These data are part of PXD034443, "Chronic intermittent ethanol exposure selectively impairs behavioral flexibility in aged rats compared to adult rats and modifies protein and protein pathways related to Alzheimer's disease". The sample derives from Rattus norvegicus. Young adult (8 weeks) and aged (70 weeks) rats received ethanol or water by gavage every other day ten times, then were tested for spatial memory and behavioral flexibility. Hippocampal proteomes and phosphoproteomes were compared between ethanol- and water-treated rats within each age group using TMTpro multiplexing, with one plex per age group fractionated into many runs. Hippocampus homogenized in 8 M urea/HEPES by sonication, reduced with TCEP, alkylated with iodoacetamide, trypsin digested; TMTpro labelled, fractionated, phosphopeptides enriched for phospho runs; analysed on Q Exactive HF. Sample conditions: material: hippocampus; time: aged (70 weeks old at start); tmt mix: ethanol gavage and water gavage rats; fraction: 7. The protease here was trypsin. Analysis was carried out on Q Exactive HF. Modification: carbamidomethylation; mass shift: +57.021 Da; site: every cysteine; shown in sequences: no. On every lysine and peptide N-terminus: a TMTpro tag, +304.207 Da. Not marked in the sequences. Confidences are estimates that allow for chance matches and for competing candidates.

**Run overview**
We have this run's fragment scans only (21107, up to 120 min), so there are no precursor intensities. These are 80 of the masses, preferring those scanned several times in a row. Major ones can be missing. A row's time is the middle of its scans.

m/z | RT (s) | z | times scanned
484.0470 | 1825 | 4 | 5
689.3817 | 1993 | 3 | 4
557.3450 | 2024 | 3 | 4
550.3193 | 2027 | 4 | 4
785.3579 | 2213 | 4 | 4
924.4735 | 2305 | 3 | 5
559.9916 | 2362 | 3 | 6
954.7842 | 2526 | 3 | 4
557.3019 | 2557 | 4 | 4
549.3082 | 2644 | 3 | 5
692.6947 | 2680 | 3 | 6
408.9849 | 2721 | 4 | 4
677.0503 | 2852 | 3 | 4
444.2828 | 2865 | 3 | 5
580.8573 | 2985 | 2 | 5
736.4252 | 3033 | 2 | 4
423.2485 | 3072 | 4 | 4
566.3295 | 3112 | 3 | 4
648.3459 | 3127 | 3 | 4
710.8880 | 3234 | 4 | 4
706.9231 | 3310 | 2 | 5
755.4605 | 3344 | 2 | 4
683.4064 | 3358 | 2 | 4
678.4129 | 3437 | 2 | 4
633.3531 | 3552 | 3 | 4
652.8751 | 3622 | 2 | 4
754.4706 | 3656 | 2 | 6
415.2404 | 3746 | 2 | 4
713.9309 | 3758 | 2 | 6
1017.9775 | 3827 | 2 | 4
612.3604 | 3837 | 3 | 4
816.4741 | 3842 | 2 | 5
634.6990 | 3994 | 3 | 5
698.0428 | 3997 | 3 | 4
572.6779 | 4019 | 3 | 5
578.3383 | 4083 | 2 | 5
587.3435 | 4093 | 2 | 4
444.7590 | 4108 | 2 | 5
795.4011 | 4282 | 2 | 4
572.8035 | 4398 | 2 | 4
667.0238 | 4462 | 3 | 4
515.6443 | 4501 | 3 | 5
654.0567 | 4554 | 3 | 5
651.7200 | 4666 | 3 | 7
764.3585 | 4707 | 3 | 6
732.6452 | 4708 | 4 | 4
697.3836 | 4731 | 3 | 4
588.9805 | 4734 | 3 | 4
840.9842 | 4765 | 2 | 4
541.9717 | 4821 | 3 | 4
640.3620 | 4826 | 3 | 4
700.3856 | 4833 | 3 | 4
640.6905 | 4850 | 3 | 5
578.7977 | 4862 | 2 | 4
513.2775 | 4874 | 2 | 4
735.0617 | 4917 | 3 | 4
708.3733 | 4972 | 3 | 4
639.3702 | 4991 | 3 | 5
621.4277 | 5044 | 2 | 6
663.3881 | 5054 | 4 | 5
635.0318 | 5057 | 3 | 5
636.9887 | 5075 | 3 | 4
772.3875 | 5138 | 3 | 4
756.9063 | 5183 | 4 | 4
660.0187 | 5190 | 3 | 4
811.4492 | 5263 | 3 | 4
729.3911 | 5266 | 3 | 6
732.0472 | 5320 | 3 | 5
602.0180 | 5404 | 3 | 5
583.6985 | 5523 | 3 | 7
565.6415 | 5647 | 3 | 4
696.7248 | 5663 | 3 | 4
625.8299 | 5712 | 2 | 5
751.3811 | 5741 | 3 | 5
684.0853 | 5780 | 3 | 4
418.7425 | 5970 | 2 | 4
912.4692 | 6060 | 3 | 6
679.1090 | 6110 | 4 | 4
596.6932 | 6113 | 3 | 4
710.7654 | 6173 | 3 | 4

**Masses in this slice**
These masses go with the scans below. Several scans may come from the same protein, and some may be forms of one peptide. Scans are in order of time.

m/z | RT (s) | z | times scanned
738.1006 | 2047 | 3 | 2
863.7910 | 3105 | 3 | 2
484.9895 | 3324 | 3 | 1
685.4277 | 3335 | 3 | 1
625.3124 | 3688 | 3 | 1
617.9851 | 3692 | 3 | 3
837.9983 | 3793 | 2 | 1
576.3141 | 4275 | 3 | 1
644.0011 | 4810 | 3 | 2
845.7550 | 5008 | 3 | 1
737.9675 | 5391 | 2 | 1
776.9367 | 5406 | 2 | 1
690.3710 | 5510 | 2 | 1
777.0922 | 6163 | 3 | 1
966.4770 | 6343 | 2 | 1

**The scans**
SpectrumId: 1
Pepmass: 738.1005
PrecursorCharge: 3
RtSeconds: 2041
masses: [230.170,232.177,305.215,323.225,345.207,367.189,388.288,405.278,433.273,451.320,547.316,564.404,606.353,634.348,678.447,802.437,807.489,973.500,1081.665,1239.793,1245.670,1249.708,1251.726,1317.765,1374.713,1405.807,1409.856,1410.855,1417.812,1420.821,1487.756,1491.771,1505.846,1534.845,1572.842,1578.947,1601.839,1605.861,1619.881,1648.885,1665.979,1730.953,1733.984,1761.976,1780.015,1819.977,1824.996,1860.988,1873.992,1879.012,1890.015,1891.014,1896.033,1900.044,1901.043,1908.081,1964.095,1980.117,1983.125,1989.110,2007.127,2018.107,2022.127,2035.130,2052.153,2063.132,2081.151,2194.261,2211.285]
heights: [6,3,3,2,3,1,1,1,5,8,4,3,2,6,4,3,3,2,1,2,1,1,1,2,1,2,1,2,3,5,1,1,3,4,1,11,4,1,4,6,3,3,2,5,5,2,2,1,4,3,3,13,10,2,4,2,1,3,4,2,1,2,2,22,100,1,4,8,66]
First choice: QNSPAGNKENIK, high
From: Ataxin 2 (Atxn2, A0A8I5ZRB2)
Matched peaks: y1 (451.32) | y2 (564.40) | y3 (678.45) | y4 (807.49) | y5 (1239.79) | y7 (1410.86) | y9 (1578.95) | y10 (1665.98) | y11 (1780.02) | b1 (433.27) | b2 (547.32) | b3 (634.35) | b5 (802.44) | b7 (973.50) | b8 (1405.81) | b9 (1534.85) | b10 (1648.89) | b11 (1761.98) | a1 (405.28) | a3 (606.35) | a11 (1733.98) | tag ion (305.22)

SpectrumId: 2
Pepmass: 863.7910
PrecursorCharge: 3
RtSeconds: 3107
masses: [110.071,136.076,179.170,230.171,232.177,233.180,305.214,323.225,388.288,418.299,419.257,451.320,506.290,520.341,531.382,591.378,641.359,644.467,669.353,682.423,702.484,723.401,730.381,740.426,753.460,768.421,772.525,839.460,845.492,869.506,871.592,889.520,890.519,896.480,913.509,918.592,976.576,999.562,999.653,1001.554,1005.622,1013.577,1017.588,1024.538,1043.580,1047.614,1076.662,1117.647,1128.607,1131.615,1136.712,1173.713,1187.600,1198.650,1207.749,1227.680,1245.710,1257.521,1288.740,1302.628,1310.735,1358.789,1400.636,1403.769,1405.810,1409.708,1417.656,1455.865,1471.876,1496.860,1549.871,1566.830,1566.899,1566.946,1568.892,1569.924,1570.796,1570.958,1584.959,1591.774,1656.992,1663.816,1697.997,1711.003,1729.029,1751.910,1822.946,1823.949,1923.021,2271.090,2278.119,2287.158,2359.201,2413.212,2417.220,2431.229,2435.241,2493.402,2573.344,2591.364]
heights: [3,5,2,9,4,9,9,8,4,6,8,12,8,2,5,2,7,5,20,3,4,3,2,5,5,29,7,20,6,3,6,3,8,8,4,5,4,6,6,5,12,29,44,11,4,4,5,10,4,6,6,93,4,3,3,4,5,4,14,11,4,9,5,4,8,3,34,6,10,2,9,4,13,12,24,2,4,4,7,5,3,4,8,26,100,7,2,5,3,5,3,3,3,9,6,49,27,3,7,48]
First choice: no peptide assigned

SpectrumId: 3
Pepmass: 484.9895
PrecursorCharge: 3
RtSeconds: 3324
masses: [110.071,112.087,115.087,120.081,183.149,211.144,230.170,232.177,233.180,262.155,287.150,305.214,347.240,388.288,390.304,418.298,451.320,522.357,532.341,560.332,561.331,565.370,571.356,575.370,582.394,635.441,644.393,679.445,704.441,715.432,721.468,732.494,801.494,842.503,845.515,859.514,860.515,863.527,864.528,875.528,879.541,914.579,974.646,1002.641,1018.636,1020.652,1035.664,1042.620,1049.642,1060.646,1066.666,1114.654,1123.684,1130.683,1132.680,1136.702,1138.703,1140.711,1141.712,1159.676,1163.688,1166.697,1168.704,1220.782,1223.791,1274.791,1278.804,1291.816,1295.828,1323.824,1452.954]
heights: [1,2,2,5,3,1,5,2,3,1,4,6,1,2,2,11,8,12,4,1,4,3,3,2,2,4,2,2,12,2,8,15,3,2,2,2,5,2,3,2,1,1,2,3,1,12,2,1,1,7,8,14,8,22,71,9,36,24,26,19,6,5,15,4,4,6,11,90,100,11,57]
First choice: IFRPLAK, fairly high
From: Growth differentiation factor 1 (Cers1, Q1HL14)
Matched peaks: y1 (451.32) | y2 (522.36) | y3 (635.44) | y4 (732.49) | y6 (1035.66) | b1 (418.30) | b2 (565.37) | b3 (721.47) | b6 (1002.64) | y6-17 (1018.64) | b3-17 (704.44) | b4-17 (801.49) | b5-17 (914.58) | a1 (390.30) | a6 (974.65) | precursor (1452.95) | imm(R-17) (112.09) | imm(F) (120.08) | tag ion (305.21)

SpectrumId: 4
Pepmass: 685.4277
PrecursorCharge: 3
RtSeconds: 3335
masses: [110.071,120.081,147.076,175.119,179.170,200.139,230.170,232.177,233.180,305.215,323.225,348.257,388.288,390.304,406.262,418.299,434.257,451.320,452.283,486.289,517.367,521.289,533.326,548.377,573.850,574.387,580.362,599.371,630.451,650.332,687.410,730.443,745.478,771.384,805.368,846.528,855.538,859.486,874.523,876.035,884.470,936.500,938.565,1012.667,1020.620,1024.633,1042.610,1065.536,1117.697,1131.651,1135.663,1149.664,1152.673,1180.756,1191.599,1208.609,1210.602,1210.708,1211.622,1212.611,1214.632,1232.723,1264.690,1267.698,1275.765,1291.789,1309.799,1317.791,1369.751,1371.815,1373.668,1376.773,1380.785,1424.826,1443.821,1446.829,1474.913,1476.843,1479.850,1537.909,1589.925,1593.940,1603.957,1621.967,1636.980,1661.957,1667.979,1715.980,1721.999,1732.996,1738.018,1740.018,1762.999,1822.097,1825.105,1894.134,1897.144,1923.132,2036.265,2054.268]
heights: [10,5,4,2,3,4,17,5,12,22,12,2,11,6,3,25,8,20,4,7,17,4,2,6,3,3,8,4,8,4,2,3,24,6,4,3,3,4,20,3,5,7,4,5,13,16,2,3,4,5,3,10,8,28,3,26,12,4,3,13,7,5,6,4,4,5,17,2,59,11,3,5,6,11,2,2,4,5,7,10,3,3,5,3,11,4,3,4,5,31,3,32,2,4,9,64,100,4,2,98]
First choice: LVIDEPAKEK, high
From: Hepatoma-derived growth factor (Hdgf, Q8VHK7)
Matched peaks: y1 (451.32) | y2 (580.36) | y3 (1012.67) | y5 (1180.76) | y6 (1309.80) | y7 (1424.83) | y8 (1537.91) | y9 (1636.98) | b1 (418.30) | b2 (517.37) | b3 (630.45) | b4 (745.48) | b5 (874.52) | b7 (1042.61) | b8 (1474.91) | b9 (1603.96) | y6-18 (1291.79) | a1 (390.30) | a5 (846.53) | precursor (2054.27) | internal EPAK (730.44) | tag ion (305.22)

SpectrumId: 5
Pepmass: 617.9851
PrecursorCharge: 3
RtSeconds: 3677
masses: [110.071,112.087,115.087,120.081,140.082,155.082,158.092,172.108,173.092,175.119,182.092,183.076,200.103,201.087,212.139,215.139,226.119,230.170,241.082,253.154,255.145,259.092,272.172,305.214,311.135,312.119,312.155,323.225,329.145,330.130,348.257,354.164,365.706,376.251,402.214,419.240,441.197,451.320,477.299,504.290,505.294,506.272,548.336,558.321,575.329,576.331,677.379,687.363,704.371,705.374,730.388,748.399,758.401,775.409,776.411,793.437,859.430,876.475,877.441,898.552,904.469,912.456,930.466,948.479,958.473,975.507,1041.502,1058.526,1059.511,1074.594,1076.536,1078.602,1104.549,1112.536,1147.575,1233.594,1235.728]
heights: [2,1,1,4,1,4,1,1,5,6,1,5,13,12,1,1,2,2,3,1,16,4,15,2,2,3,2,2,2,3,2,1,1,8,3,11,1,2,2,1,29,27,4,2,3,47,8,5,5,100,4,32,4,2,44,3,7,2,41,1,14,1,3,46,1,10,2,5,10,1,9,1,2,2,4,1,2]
First choice: AEAEAQAEELSFPR, high
From: Pyruvate carboxylase, mitochondrial (Pc, P52873)
Matched peaks: y1 (175.12) | y2 (272.17) | y3 (419.24) | y4 (506.27) | y6 (748.40) | y7 (877.44) | y8 (948.48) | y9 (1076.54) | y10 (1147.58) | b1 (376.25) | b2 (505.29) | b3 (576.33) | b4 (705.37) | b5 (776.41) | b6 (904.47) | b7 (975.51) | b8 (1104.55) | b9 (1233.59) | y1-17 (158.09) | y2-17 (255.15) | y3-17 (402.21) | y6-18 (730.39) | y7-18 (859.43) | y8-18 (930.47) | y9-18 (1058.53) | y9-17 (1059.51) | b3-18 (558.32) | b4-18 (687.36) | b5-18 (758.40) | b7-17 (958.47) | a1 (348.26) | a2 (477.30) | a3 (548.34) | a4 (677.38) | a6 (876.48) | internal AQ-28 (172.11) | internal EA-28 (173.09) | internal EA-18 (183.08) | internal AQ (200.10) | internal EA (201.09) | internal EE-18 (241.08) | internal EE (259.09) | internal EAQ-18 (311.14) | internal EAE-18 (312.12) | internal EAQ (329.15) | internal EAE (330.13) | imm(R-17) (112.09) | imm(F) (120.08) | tag ion (305.21)

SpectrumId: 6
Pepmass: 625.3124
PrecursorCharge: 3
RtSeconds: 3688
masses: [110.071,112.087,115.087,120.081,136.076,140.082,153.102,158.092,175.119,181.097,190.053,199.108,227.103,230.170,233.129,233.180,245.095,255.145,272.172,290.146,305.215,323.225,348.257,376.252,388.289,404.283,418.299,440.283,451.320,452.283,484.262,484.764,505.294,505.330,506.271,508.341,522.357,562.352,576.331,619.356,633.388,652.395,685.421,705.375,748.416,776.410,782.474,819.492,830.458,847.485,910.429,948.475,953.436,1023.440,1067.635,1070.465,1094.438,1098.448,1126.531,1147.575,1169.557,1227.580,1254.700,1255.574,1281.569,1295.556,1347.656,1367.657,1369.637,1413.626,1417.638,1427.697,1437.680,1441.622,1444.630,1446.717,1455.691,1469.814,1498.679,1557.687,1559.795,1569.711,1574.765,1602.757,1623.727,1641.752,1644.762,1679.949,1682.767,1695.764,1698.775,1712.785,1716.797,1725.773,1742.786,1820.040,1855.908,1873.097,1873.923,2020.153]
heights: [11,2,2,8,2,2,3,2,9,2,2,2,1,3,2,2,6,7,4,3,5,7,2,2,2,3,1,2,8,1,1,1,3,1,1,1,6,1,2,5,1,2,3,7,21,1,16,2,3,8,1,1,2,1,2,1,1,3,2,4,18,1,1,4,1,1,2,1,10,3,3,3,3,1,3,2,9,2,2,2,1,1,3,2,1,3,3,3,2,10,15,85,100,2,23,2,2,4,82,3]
Compared with scan 5, the neutral mass is about 21.98 Da heavier. The peaks in common include that scan's b1, b2, b3, b4, b5, y1, y2 and y4. Moved by the same mass: scan 5's b8 to 1126.53, b9 to 1255.57, y10 to 1169.56.
First choice: AEAEAQAEELSFPR with a sodium ion in place of a proton (+21.982 Da); the site is not settled, fairly high
From: Pyruvate carboxylase, mitochondrial (Pc, P52873)
Matched peaks: y1 (175.12) | y2 (272.17) | y4 (506.27) | y5 (619.36) | y10 (1169.56) | y12 (1369.64) | y13 (1498.68) | b1 (376.25) | b2 (505.29) | b3 (576.33) | b4 (705.38) | b5 (776.41) | b8 (1126.53) | b9 (1255.57) | b11 (1455.69) | b12 (1602.76) | y1-17 (158.09) | y2-17 (255.15) | y8-17 (953.44) | y11-17 (1281.57) | b11-18 (1437.68) | a1 (348.26) | a5 (748.42) | a9 (1227.58) | a11 (1427.70) | a12 (1574.77) | precursor (1873.92) | imm(R-17) (112.09) | imm(F) (120.08) | tag ion (305.22)

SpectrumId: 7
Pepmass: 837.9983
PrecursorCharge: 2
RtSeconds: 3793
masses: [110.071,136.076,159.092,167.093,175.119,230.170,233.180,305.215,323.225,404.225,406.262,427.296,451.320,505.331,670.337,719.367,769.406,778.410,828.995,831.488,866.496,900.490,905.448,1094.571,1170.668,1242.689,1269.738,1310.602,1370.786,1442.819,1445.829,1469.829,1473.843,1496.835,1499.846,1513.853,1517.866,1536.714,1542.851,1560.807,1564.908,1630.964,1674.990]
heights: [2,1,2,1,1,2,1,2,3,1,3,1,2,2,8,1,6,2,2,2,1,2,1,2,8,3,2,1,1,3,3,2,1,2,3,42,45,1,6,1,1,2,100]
First choice: TVPIEAVTSK with a sodium ion in place of a proton (+21.982 Da) (unlocalised), low
From: Src substrate cortactin (Cttn, Q66HL2), if the peptide is right
Matched peaks: y1 (451.32) | y8 (1170.67) | y9 (1269.74) | b1 (406.26) | b2 (505.33) | b5 (866.50) | precursor-18^2 (829.00) | precursor (1674.99) | tag ion (305.22)

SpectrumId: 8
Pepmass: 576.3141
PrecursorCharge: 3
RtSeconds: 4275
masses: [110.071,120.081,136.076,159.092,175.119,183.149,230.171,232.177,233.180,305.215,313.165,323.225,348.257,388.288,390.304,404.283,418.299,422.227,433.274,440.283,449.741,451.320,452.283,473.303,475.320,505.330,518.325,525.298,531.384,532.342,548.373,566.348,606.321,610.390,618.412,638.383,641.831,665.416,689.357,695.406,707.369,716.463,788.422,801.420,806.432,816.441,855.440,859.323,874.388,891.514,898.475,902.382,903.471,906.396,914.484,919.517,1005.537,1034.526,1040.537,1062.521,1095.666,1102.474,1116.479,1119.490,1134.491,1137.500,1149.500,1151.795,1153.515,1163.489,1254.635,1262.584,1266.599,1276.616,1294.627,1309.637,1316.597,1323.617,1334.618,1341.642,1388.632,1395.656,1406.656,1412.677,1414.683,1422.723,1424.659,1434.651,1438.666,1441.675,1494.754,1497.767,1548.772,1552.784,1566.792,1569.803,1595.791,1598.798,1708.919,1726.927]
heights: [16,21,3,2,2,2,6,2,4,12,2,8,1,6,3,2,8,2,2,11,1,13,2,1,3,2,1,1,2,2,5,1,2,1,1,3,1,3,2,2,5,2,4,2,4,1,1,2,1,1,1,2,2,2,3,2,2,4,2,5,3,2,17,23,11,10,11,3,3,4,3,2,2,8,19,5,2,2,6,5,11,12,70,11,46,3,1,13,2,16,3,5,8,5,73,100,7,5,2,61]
First choice: IGYWSEVDK with a sodium ion in place of a proton (+21.982 Da) (unlocalised), low
From: Glutamate receptor 2 (Gria2, P19491), if the peptide is right
Matched peaks: y1 (451.32) | y2 (566.35) | y3 (665.42) | y4 (816.44) | y5 (903.47) | y8 (1309.64) | b1 (418.30) | b2 (475.32) | b3 (638.38) | b6 (1062.52) | b8 (1276.62) | a1 (390.30) | a3 (610.39) | a6 (1034.53) | precursor (1726.93) | imm(Y) (136.08) | imm(W) (159.09) | tag ion (305.22)

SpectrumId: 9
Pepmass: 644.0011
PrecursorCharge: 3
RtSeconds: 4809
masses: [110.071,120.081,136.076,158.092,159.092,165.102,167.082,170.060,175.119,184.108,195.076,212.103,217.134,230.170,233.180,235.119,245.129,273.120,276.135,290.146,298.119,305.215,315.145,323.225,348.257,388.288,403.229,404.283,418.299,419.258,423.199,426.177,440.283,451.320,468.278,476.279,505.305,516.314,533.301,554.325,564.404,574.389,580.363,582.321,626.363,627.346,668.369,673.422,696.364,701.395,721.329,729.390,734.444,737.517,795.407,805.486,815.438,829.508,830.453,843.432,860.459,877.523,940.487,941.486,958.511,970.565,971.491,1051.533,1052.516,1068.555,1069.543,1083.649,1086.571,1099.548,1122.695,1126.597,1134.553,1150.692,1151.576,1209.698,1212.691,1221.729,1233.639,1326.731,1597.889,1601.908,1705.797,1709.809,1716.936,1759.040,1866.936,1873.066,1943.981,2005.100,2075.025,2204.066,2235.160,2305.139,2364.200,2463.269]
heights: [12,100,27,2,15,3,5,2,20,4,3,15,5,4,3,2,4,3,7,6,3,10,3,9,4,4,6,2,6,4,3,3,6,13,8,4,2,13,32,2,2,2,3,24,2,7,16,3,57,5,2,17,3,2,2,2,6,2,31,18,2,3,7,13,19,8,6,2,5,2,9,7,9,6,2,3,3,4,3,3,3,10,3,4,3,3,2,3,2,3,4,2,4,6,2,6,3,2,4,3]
First choice: NGGYFQQWQLLDR at M+1, high
From: Dishevelled associated activator of morphogenesis 2 (Daam2, A0A0G2K988)
Matched peaks: y1 (175.12) | y2 (290.15) | y3 (403.23) | y4 (516.31) | y6 (830.45) | y7 (958.51) | y8 (1086.57) | y9 (1233.64) | b1 (419.26) | b2 (476.28) | b3 (533.30) | b4 (696.36) | b5 (843.43) | b6 (971.49) | b7 (1099.55) | y1-17 (158.09) | y2-17 (273.12) | y5-18 (626.36) | y5-17 (627.35) | y7-17 (941.49) | y8-18 (1068.56) | y8-17 (1069.54) | a3 (505.31) | a4 (668.37) | a5 (815.44) | internal FQ (276.14) | internal QW (315.15) | imm(F) (120.08) | imm(Y) (136.08) | imm(W) (159.09) | tag ion (305.22)

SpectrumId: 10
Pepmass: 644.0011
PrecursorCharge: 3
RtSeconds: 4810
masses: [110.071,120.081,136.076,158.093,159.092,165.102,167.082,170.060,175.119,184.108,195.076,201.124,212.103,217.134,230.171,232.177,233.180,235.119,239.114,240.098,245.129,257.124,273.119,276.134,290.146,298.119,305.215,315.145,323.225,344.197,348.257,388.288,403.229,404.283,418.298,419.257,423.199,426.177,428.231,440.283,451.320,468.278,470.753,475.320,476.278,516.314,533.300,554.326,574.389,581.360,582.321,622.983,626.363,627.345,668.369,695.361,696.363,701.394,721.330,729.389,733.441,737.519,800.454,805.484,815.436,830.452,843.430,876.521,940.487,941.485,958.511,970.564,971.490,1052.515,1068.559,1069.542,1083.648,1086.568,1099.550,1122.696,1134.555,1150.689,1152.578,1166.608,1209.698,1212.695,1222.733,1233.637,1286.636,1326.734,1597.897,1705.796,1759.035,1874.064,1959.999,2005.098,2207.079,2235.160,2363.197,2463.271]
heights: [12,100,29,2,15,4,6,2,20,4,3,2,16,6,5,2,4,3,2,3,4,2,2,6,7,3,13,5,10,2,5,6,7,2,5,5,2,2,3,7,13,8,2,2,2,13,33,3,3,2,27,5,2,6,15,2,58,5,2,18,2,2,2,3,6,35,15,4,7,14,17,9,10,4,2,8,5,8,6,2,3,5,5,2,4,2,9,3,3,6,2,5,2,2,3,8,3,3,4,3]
First choice: NGGYFQQWQLLDR at M+1, high
From: Dishevelled associated activator of morphogenesis 2 (Daam2, A0A0G2K988)
Matched peaks: y1 (175.12) | y2 (290.15) | y3 (403.23) | y4 (516.31) | y6 (830.45) | y7 (958.51) | y8 (1086.57) | y9 (1233.64) | b1 (419.26) | b2 (476.28) | b3 (533.30) | b4 (696.36) | b5 (843.43) | b6 (971.49) | b7 (1099.55) | y1-17 (158.09) | y2-17 (273.12) | y5-18 (626.36) | y5-17 (627.35) | y7-17 (941.49) | y7-18^2 (470.75) | y8-18 (1068.56) | y8-17 (1069.54) | a4 (668.37) | a5 (815.44) | internal QQ (257.12) | internal FQ (276.13) | internal QW (315.15) | internal WQL (428.23) | imm(F) (120.08) | imm(Y) (136.08) | imm(W) (159.09) | tag ion (305.22)

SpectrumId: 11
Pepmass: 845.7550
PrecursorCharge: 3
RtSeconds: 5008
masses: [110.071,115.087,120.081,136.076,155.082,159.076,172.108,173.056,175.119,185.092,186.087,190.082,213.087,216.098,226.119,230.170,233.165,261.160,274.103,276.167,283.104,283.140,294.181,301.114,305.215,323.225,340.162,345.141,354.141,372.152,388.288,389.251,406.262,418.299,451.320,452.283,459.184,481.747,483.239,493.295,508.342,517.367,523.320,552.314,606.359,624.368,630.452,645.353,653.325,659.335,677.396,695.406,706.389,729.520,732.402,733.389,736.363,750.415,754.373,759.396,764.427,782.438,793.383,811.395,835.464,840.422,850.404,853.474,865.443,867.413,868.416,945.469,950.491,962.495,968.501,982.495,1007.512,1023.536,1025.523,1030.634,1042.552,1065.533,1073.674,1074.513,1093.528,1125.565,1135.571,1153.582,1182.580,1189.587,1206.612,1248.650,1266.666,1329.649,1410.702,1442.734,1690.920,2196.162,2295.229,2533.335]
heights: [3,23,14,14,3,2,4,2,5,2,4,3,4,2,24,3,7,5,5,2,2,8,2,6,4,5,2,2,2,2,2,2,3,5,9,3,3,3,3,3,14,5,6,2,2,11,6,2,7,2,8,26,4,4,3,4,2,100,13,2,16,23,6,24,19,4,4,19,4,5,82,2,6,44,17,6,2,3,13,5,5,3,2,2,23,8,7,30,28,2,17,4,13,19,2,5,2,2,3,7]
First choice: TSCTGGPQLFGYPDPTYLTR, high
From: E3 ubiquitin-protein ligase (RGD1566181_predicted, A6HQT3)
Matched peaks: y1 (175.12) | y2 (276.17) | y3 (389.25) | y4 (552.31) | y6 (750.42) | y7 (865.44) | y8 (962.50) | y8^2 (481.75) | y9 (1125.57) | y10 (1182.58) | y11 (1329.65) | y12 (1442.73) | b1 (406.26) | b2 (493.30) | b3 (653.33) | b4 (754.37) | b5 (811.40) | b6 (868.42) | b8 (1093.53) | b9 (1206.61) | b11 (1410.70) | y6-18 (732.40) | y6-17 (733.39) | y8-17 (945.47) | b4-18 (736.36) | b5-18 (793.38) | b6-18 (850.40) | b9-17 (1189.59) | a6 (840.42) | a8 (1065.53) | internal GP (155.08) | internal TG (159.08) | internal PD-28 (185.09) | internal PD (213.09) | internal TGG (216.10) | internal PQ (226.12) | internal LF-28 (233.17) | internal LF (261.16) | internal GPQ (283.14) | internal GGPQ (340.16) | imm(F) (120.08) | imm(Y) (136.08) | tag ion (305.22)

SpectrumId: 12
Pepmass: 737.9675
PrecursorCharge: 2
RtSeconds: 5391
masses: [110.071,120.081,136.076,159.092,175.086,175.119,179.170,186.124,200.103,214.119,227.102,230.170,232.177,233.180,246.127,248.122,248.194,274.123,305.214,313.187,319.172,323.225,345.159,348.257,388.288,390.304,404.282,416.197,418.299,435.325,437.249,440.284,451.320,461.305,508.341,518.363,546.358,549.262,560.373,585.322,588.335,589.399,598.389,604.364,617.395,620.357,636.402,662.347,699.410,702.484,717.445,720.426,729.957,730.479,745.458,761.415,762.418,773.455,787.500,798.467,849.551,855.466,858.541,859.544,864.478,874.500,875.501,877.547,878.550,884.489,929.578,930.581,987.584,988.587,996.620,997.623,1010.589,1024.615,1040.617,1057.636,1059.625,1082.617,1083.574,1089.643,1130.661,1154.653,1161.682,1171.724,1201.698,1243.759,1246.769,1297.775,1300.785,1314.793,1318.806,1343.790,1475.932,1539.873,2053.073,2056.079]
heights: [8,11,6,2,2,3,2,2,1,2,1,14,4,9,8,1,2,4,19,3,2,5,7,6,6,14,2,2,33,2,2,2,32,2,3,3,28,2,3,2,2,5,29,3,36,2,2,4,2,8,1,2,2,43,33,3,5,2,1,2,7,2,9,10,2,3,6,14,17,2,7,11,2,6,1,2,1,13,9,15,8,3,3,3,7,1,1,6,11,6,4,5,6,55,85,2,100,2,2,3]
First choice: LQALFFK, high
From: Dishevelled associated activator of morphogenesis 2 (Daam2, A0A0G2K988)
Matched peaks: y1 (451.32) | y2 (598.39) | y3 (745.46) | y4 (858.54) | y5 (929.58) | y6 (1057.64) | b1 (418.30) | b2 (546.36) | b3 (617.40) | b4 (730.48) | b5 (877.55) | b6 (1024.62) | y6-17 (1040.62) | b5-18 (859.54) | a1 (390.30) | a2 (518.36) | a3 (589.40) | a4 (702.48) | a5 (849.55) | a6 (996.62) | internal QAL (313.19) | imm(F) (120.08) | tag ion (305.21)

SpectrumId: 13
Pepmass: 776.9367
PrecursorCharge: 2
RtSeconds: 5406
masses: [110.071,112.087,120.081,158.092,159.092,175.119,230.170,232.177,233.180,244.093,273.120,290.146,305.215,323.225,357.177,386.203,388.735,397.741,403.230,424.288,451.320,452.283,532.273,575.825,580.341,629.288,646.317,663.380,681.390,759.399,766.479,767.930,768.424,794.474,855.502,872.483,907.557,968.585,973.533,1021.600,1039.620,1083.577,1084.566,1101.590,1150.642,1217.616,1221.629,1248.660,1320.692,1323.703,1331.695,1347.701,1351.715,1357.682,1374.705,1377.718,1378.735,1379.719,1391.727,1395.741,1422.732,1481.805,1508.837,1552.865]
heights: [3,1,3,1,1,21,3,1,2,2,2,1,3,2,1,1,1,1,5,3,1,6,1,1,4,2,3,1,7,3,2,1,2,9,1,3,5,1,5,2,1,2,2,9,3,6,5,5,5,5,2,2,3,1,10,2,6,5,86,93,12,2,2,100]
First choice: FQTLLNELDR, high
From: Dishevelled associated activator of morphogenesis 2 (Daam2, A0A0G2K988)
Matched peaks: y1 (175.12) | y2 (290.15) | y3 (403.23) | y4 (532.27) | y5 (646.32) | y6 (759.40) | y7 (872.48) | y8 (973.53) | y9 (1101.59) | b1 (452.28) | b2 (580.34) | b3 (681.39) | b4 (794.47) | b5 (907.56) | b6 (1021.60) | b7 (1150.64) | y1-17 (158.09) | y2-17 (273.12) | y3-17 (386.20) | y5-17 (629.29) | y9-18 (1083.58) | y9-17 (1084.57) | b3-18 (663.38) | a1 (424.29) | a4 (766.48) | precursor-18^2 (767.93) | precursor-17^2 (768.42) | precursor (1552.87) | internal LNE (357.18) | imm(R-17) (112.09) | imm(F) (120.08) | tag ion (305.22)

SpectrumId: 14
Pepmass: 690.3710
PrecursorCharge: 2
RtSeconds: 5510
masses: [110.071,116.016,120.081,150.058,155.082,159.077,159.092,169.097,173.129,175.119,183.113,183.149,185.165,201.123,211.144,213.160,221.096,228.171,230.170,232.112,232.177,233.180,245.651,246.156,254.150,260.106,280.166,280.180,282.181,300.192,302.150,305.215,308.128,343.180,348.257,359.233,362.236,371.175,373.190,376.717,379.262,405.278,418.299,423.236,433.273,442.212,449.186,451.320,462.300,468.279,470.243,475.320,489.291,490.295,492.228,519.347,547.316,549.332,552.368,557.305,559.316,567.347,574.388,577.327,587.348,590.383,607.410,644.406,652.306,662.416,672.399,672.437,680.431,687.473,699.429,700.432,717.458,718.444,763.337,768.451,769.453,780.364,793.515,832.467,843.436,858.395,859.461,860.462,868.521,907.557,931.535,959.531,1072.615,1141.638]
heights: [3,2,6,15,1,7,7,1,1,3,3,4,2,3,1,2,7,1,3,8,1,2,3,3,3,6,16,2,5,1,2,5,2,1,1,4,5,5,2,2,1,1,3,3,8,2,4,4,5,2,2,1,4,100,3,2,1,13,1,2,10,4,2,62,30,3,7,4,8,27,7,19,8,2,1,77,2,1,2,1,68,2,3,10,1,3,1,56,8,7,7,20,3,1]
First choice: GQPLCVLSAM, high
From: Pyruvate carboxylase, mitochondrial (Pc, P52873)
Matched peaks: y1 (150.06) | y2 (221.10) | y3 (308.13) | b1 (362.24) | b2 (490.30) | b3 (587.35) | b4 (700.43) | b5 (860.46) | b6 (959.53) | b7 (1072.62) | b5-17 (843.44) | b8-18 (1141.64) | a2 (462.30) | a4 (672.44) | a5 (832.47) | a6 (931.54) | internal SA (159.08) | internal LS-28 (173.13) | internal LS-18 (183.11) | internal PL-28 (183.15) | internal VL-28 (185.17) | internal LS (201.12) | internal PL (211.14) | internal VL (213.16) | internal CV-28 (232.11) | internal CV (260.11) | internal VLS-18 (282.18) | internal VLS (300.19) | internal PLC (371.18) | internal LCV (373.19) | internal PLCV (470.24) | tag ion (305.22)

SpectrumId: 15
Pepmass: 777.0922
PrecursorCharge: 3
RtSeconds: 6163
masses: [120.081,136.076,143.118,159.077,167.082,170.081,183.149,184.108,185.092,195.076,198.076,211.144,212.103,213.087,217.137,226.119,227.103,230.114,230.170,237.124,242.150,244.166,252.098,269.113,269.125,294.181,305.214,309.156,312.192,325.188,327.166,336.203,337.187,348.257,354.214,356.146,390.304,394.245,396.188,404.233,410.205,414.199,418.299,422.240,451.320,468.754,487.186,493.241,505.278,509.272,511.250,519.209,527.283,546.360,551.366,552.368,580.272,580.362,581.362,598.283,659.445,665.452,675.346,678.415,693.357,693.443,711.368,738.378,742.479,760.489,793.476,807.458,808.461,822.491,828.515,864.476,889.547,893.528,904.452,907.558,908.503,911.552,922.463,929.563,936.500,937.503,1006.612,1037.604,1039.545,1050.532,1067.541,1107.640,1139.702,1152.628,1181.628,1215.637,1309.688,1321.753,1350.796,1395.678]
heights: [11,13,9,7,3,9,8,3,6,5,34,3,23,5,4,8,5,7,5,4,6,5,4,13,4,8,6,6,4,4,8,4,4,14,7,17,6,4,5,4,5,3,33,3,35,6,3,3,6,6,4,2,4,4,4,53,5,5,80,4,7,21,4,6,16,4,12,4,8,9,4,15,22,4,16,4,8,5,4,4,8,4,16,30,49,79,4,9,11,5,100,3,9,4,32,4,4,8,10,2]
First choice: no peptide assigned
Seems to contain ions of: VAALTFEANVLAELEK, 3+, precursor 776.12. Ions: y1 (451.32) | b3 (546.36) | y2 (580.36) | b4 (659.45) | y3 (693.44) | b5 (760.49) | y4 (822.49) | y5 (893.53) | b6 (907.56) | y6 (1006.61) | b8 (1107.64)

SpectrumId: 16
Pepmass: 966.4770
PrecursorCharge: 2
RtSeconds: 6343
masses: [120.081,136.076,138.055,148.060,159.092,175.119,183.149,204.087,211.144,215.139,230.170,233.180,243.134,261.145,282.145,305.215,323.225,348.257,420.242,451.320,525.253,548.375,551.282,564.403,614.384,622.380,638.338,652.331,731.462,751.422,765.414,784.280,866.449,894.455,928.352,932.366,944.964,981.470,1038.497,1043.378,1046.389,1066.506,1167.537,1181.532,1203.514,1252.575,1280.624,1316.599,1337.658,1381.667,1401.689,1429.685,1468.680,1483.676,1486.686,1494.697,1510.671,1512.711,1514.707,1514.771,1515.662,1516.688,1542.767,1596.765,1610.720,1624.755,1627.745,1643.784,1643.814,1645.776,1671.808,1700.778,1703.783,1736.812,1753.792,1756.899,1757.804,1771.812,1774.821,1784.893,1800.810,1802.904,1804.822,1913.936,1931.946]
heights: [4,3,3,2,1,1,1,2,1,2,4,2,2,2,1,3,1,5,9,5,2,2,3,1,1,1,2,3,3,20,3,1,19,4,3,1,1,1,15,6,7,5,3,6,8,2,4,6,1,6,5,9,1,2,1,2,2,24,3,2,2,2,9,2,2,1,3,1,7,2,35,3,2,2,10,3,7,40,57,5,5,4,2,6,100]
First choice: DMTLEGDDLILEIE with a sodium ion in place of a proton (+21.982 Da); the site is not settled, fairly high
From: Pyruvate carboxylase, mitochondrial (Pc, P52873)
Matched peaks: y1 (148.06) | y2 (261.15) | y4 (525.25) | y5 (638.34) | y6 (751.42) | y7 (866.45) | y8 (981.47) | y9 (1038.50) | y10 (1167.54) | y11 (1280.62) | y12 (1381.67) | y13 (1512.71) | b1 (420.24) | b2 (551.28) | b3 (652.33) | b4 (765.41) | b5 (894.46) | b7 (1066.51) | b8 (1181.53) | b12 (1671.81) | b13 (1784.89) | y2-18 (243.13) | y13-18 (1494.70) | a12 (1643.81) | a13 (1756.90) | precursor (1931.95) | tag ion (305.22)

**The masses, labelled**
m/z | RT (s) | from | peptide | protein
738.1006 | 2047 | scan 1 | QNSPAGNKENIK | Atxn2
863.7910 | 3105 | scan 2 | unknown | -
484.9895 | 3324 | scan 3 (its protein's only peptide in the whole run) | IFRPLAK | Cers1 (rests on one peptide)
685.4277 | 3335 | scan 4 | LVIDEPAKEK | Hdgf
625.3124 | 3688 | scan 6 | AEAEAQAEELSFPR plus a sodium ion in place of a proton (+21.982 Da), site not determined | Pc
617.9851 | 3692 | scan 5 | AEAEAQAEELSFPR | Pc
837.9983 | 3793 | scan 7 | TVPIEAVTSK and a sodium ion in place of a proton (+21.982 Da), position not fixed by the fragments (only a guess) | Cttn, if the peptide is right
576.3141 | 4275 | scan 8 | IGYWSEVDK with a sodium ion in place of a proton (+21.982 Da) (unlocalised) (only a guess) | Gria2, if the peptide is right
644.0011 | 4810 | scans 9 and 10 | NGGYFQQWQLLDR at M+1 | Daam2
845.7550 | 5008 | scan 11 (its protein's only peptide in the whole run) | TSCTGGPQLFGYPDPTYLTR | E3 ubiquitin-protein ligase (A6HQT3) (rests on one peptide)
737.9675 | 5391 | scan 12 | LQALFFK | Daam2
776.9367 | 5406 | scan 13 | FQTLLNELDR | Daam2
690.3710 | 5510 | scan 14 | GQPLCVLSAM | Pc
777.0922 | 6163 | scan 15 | unknown | -
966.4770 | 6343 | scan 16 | DMTLEGDDLILEIE and a sodium ion in place of a proton (+21.982 Da), position not fixed by the fragments | Pc

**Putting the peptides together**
- Scans 5, 6, 14 and 16: 3 peptides of Pyruvate carboxylase, mitochondrial (Pc, P52873). These scans cover residues 929-942, 1134-1143 and 1165-1178 of its 1178 residues.
- Scans 9, 10, 12 and 13: 3 peptides of Dishevelled associated activator of morphogenesis 2 (Daam2, A0A0G2K988). These scans cover residues 253-262, 391-403 and 807-813 of its 1115 residues.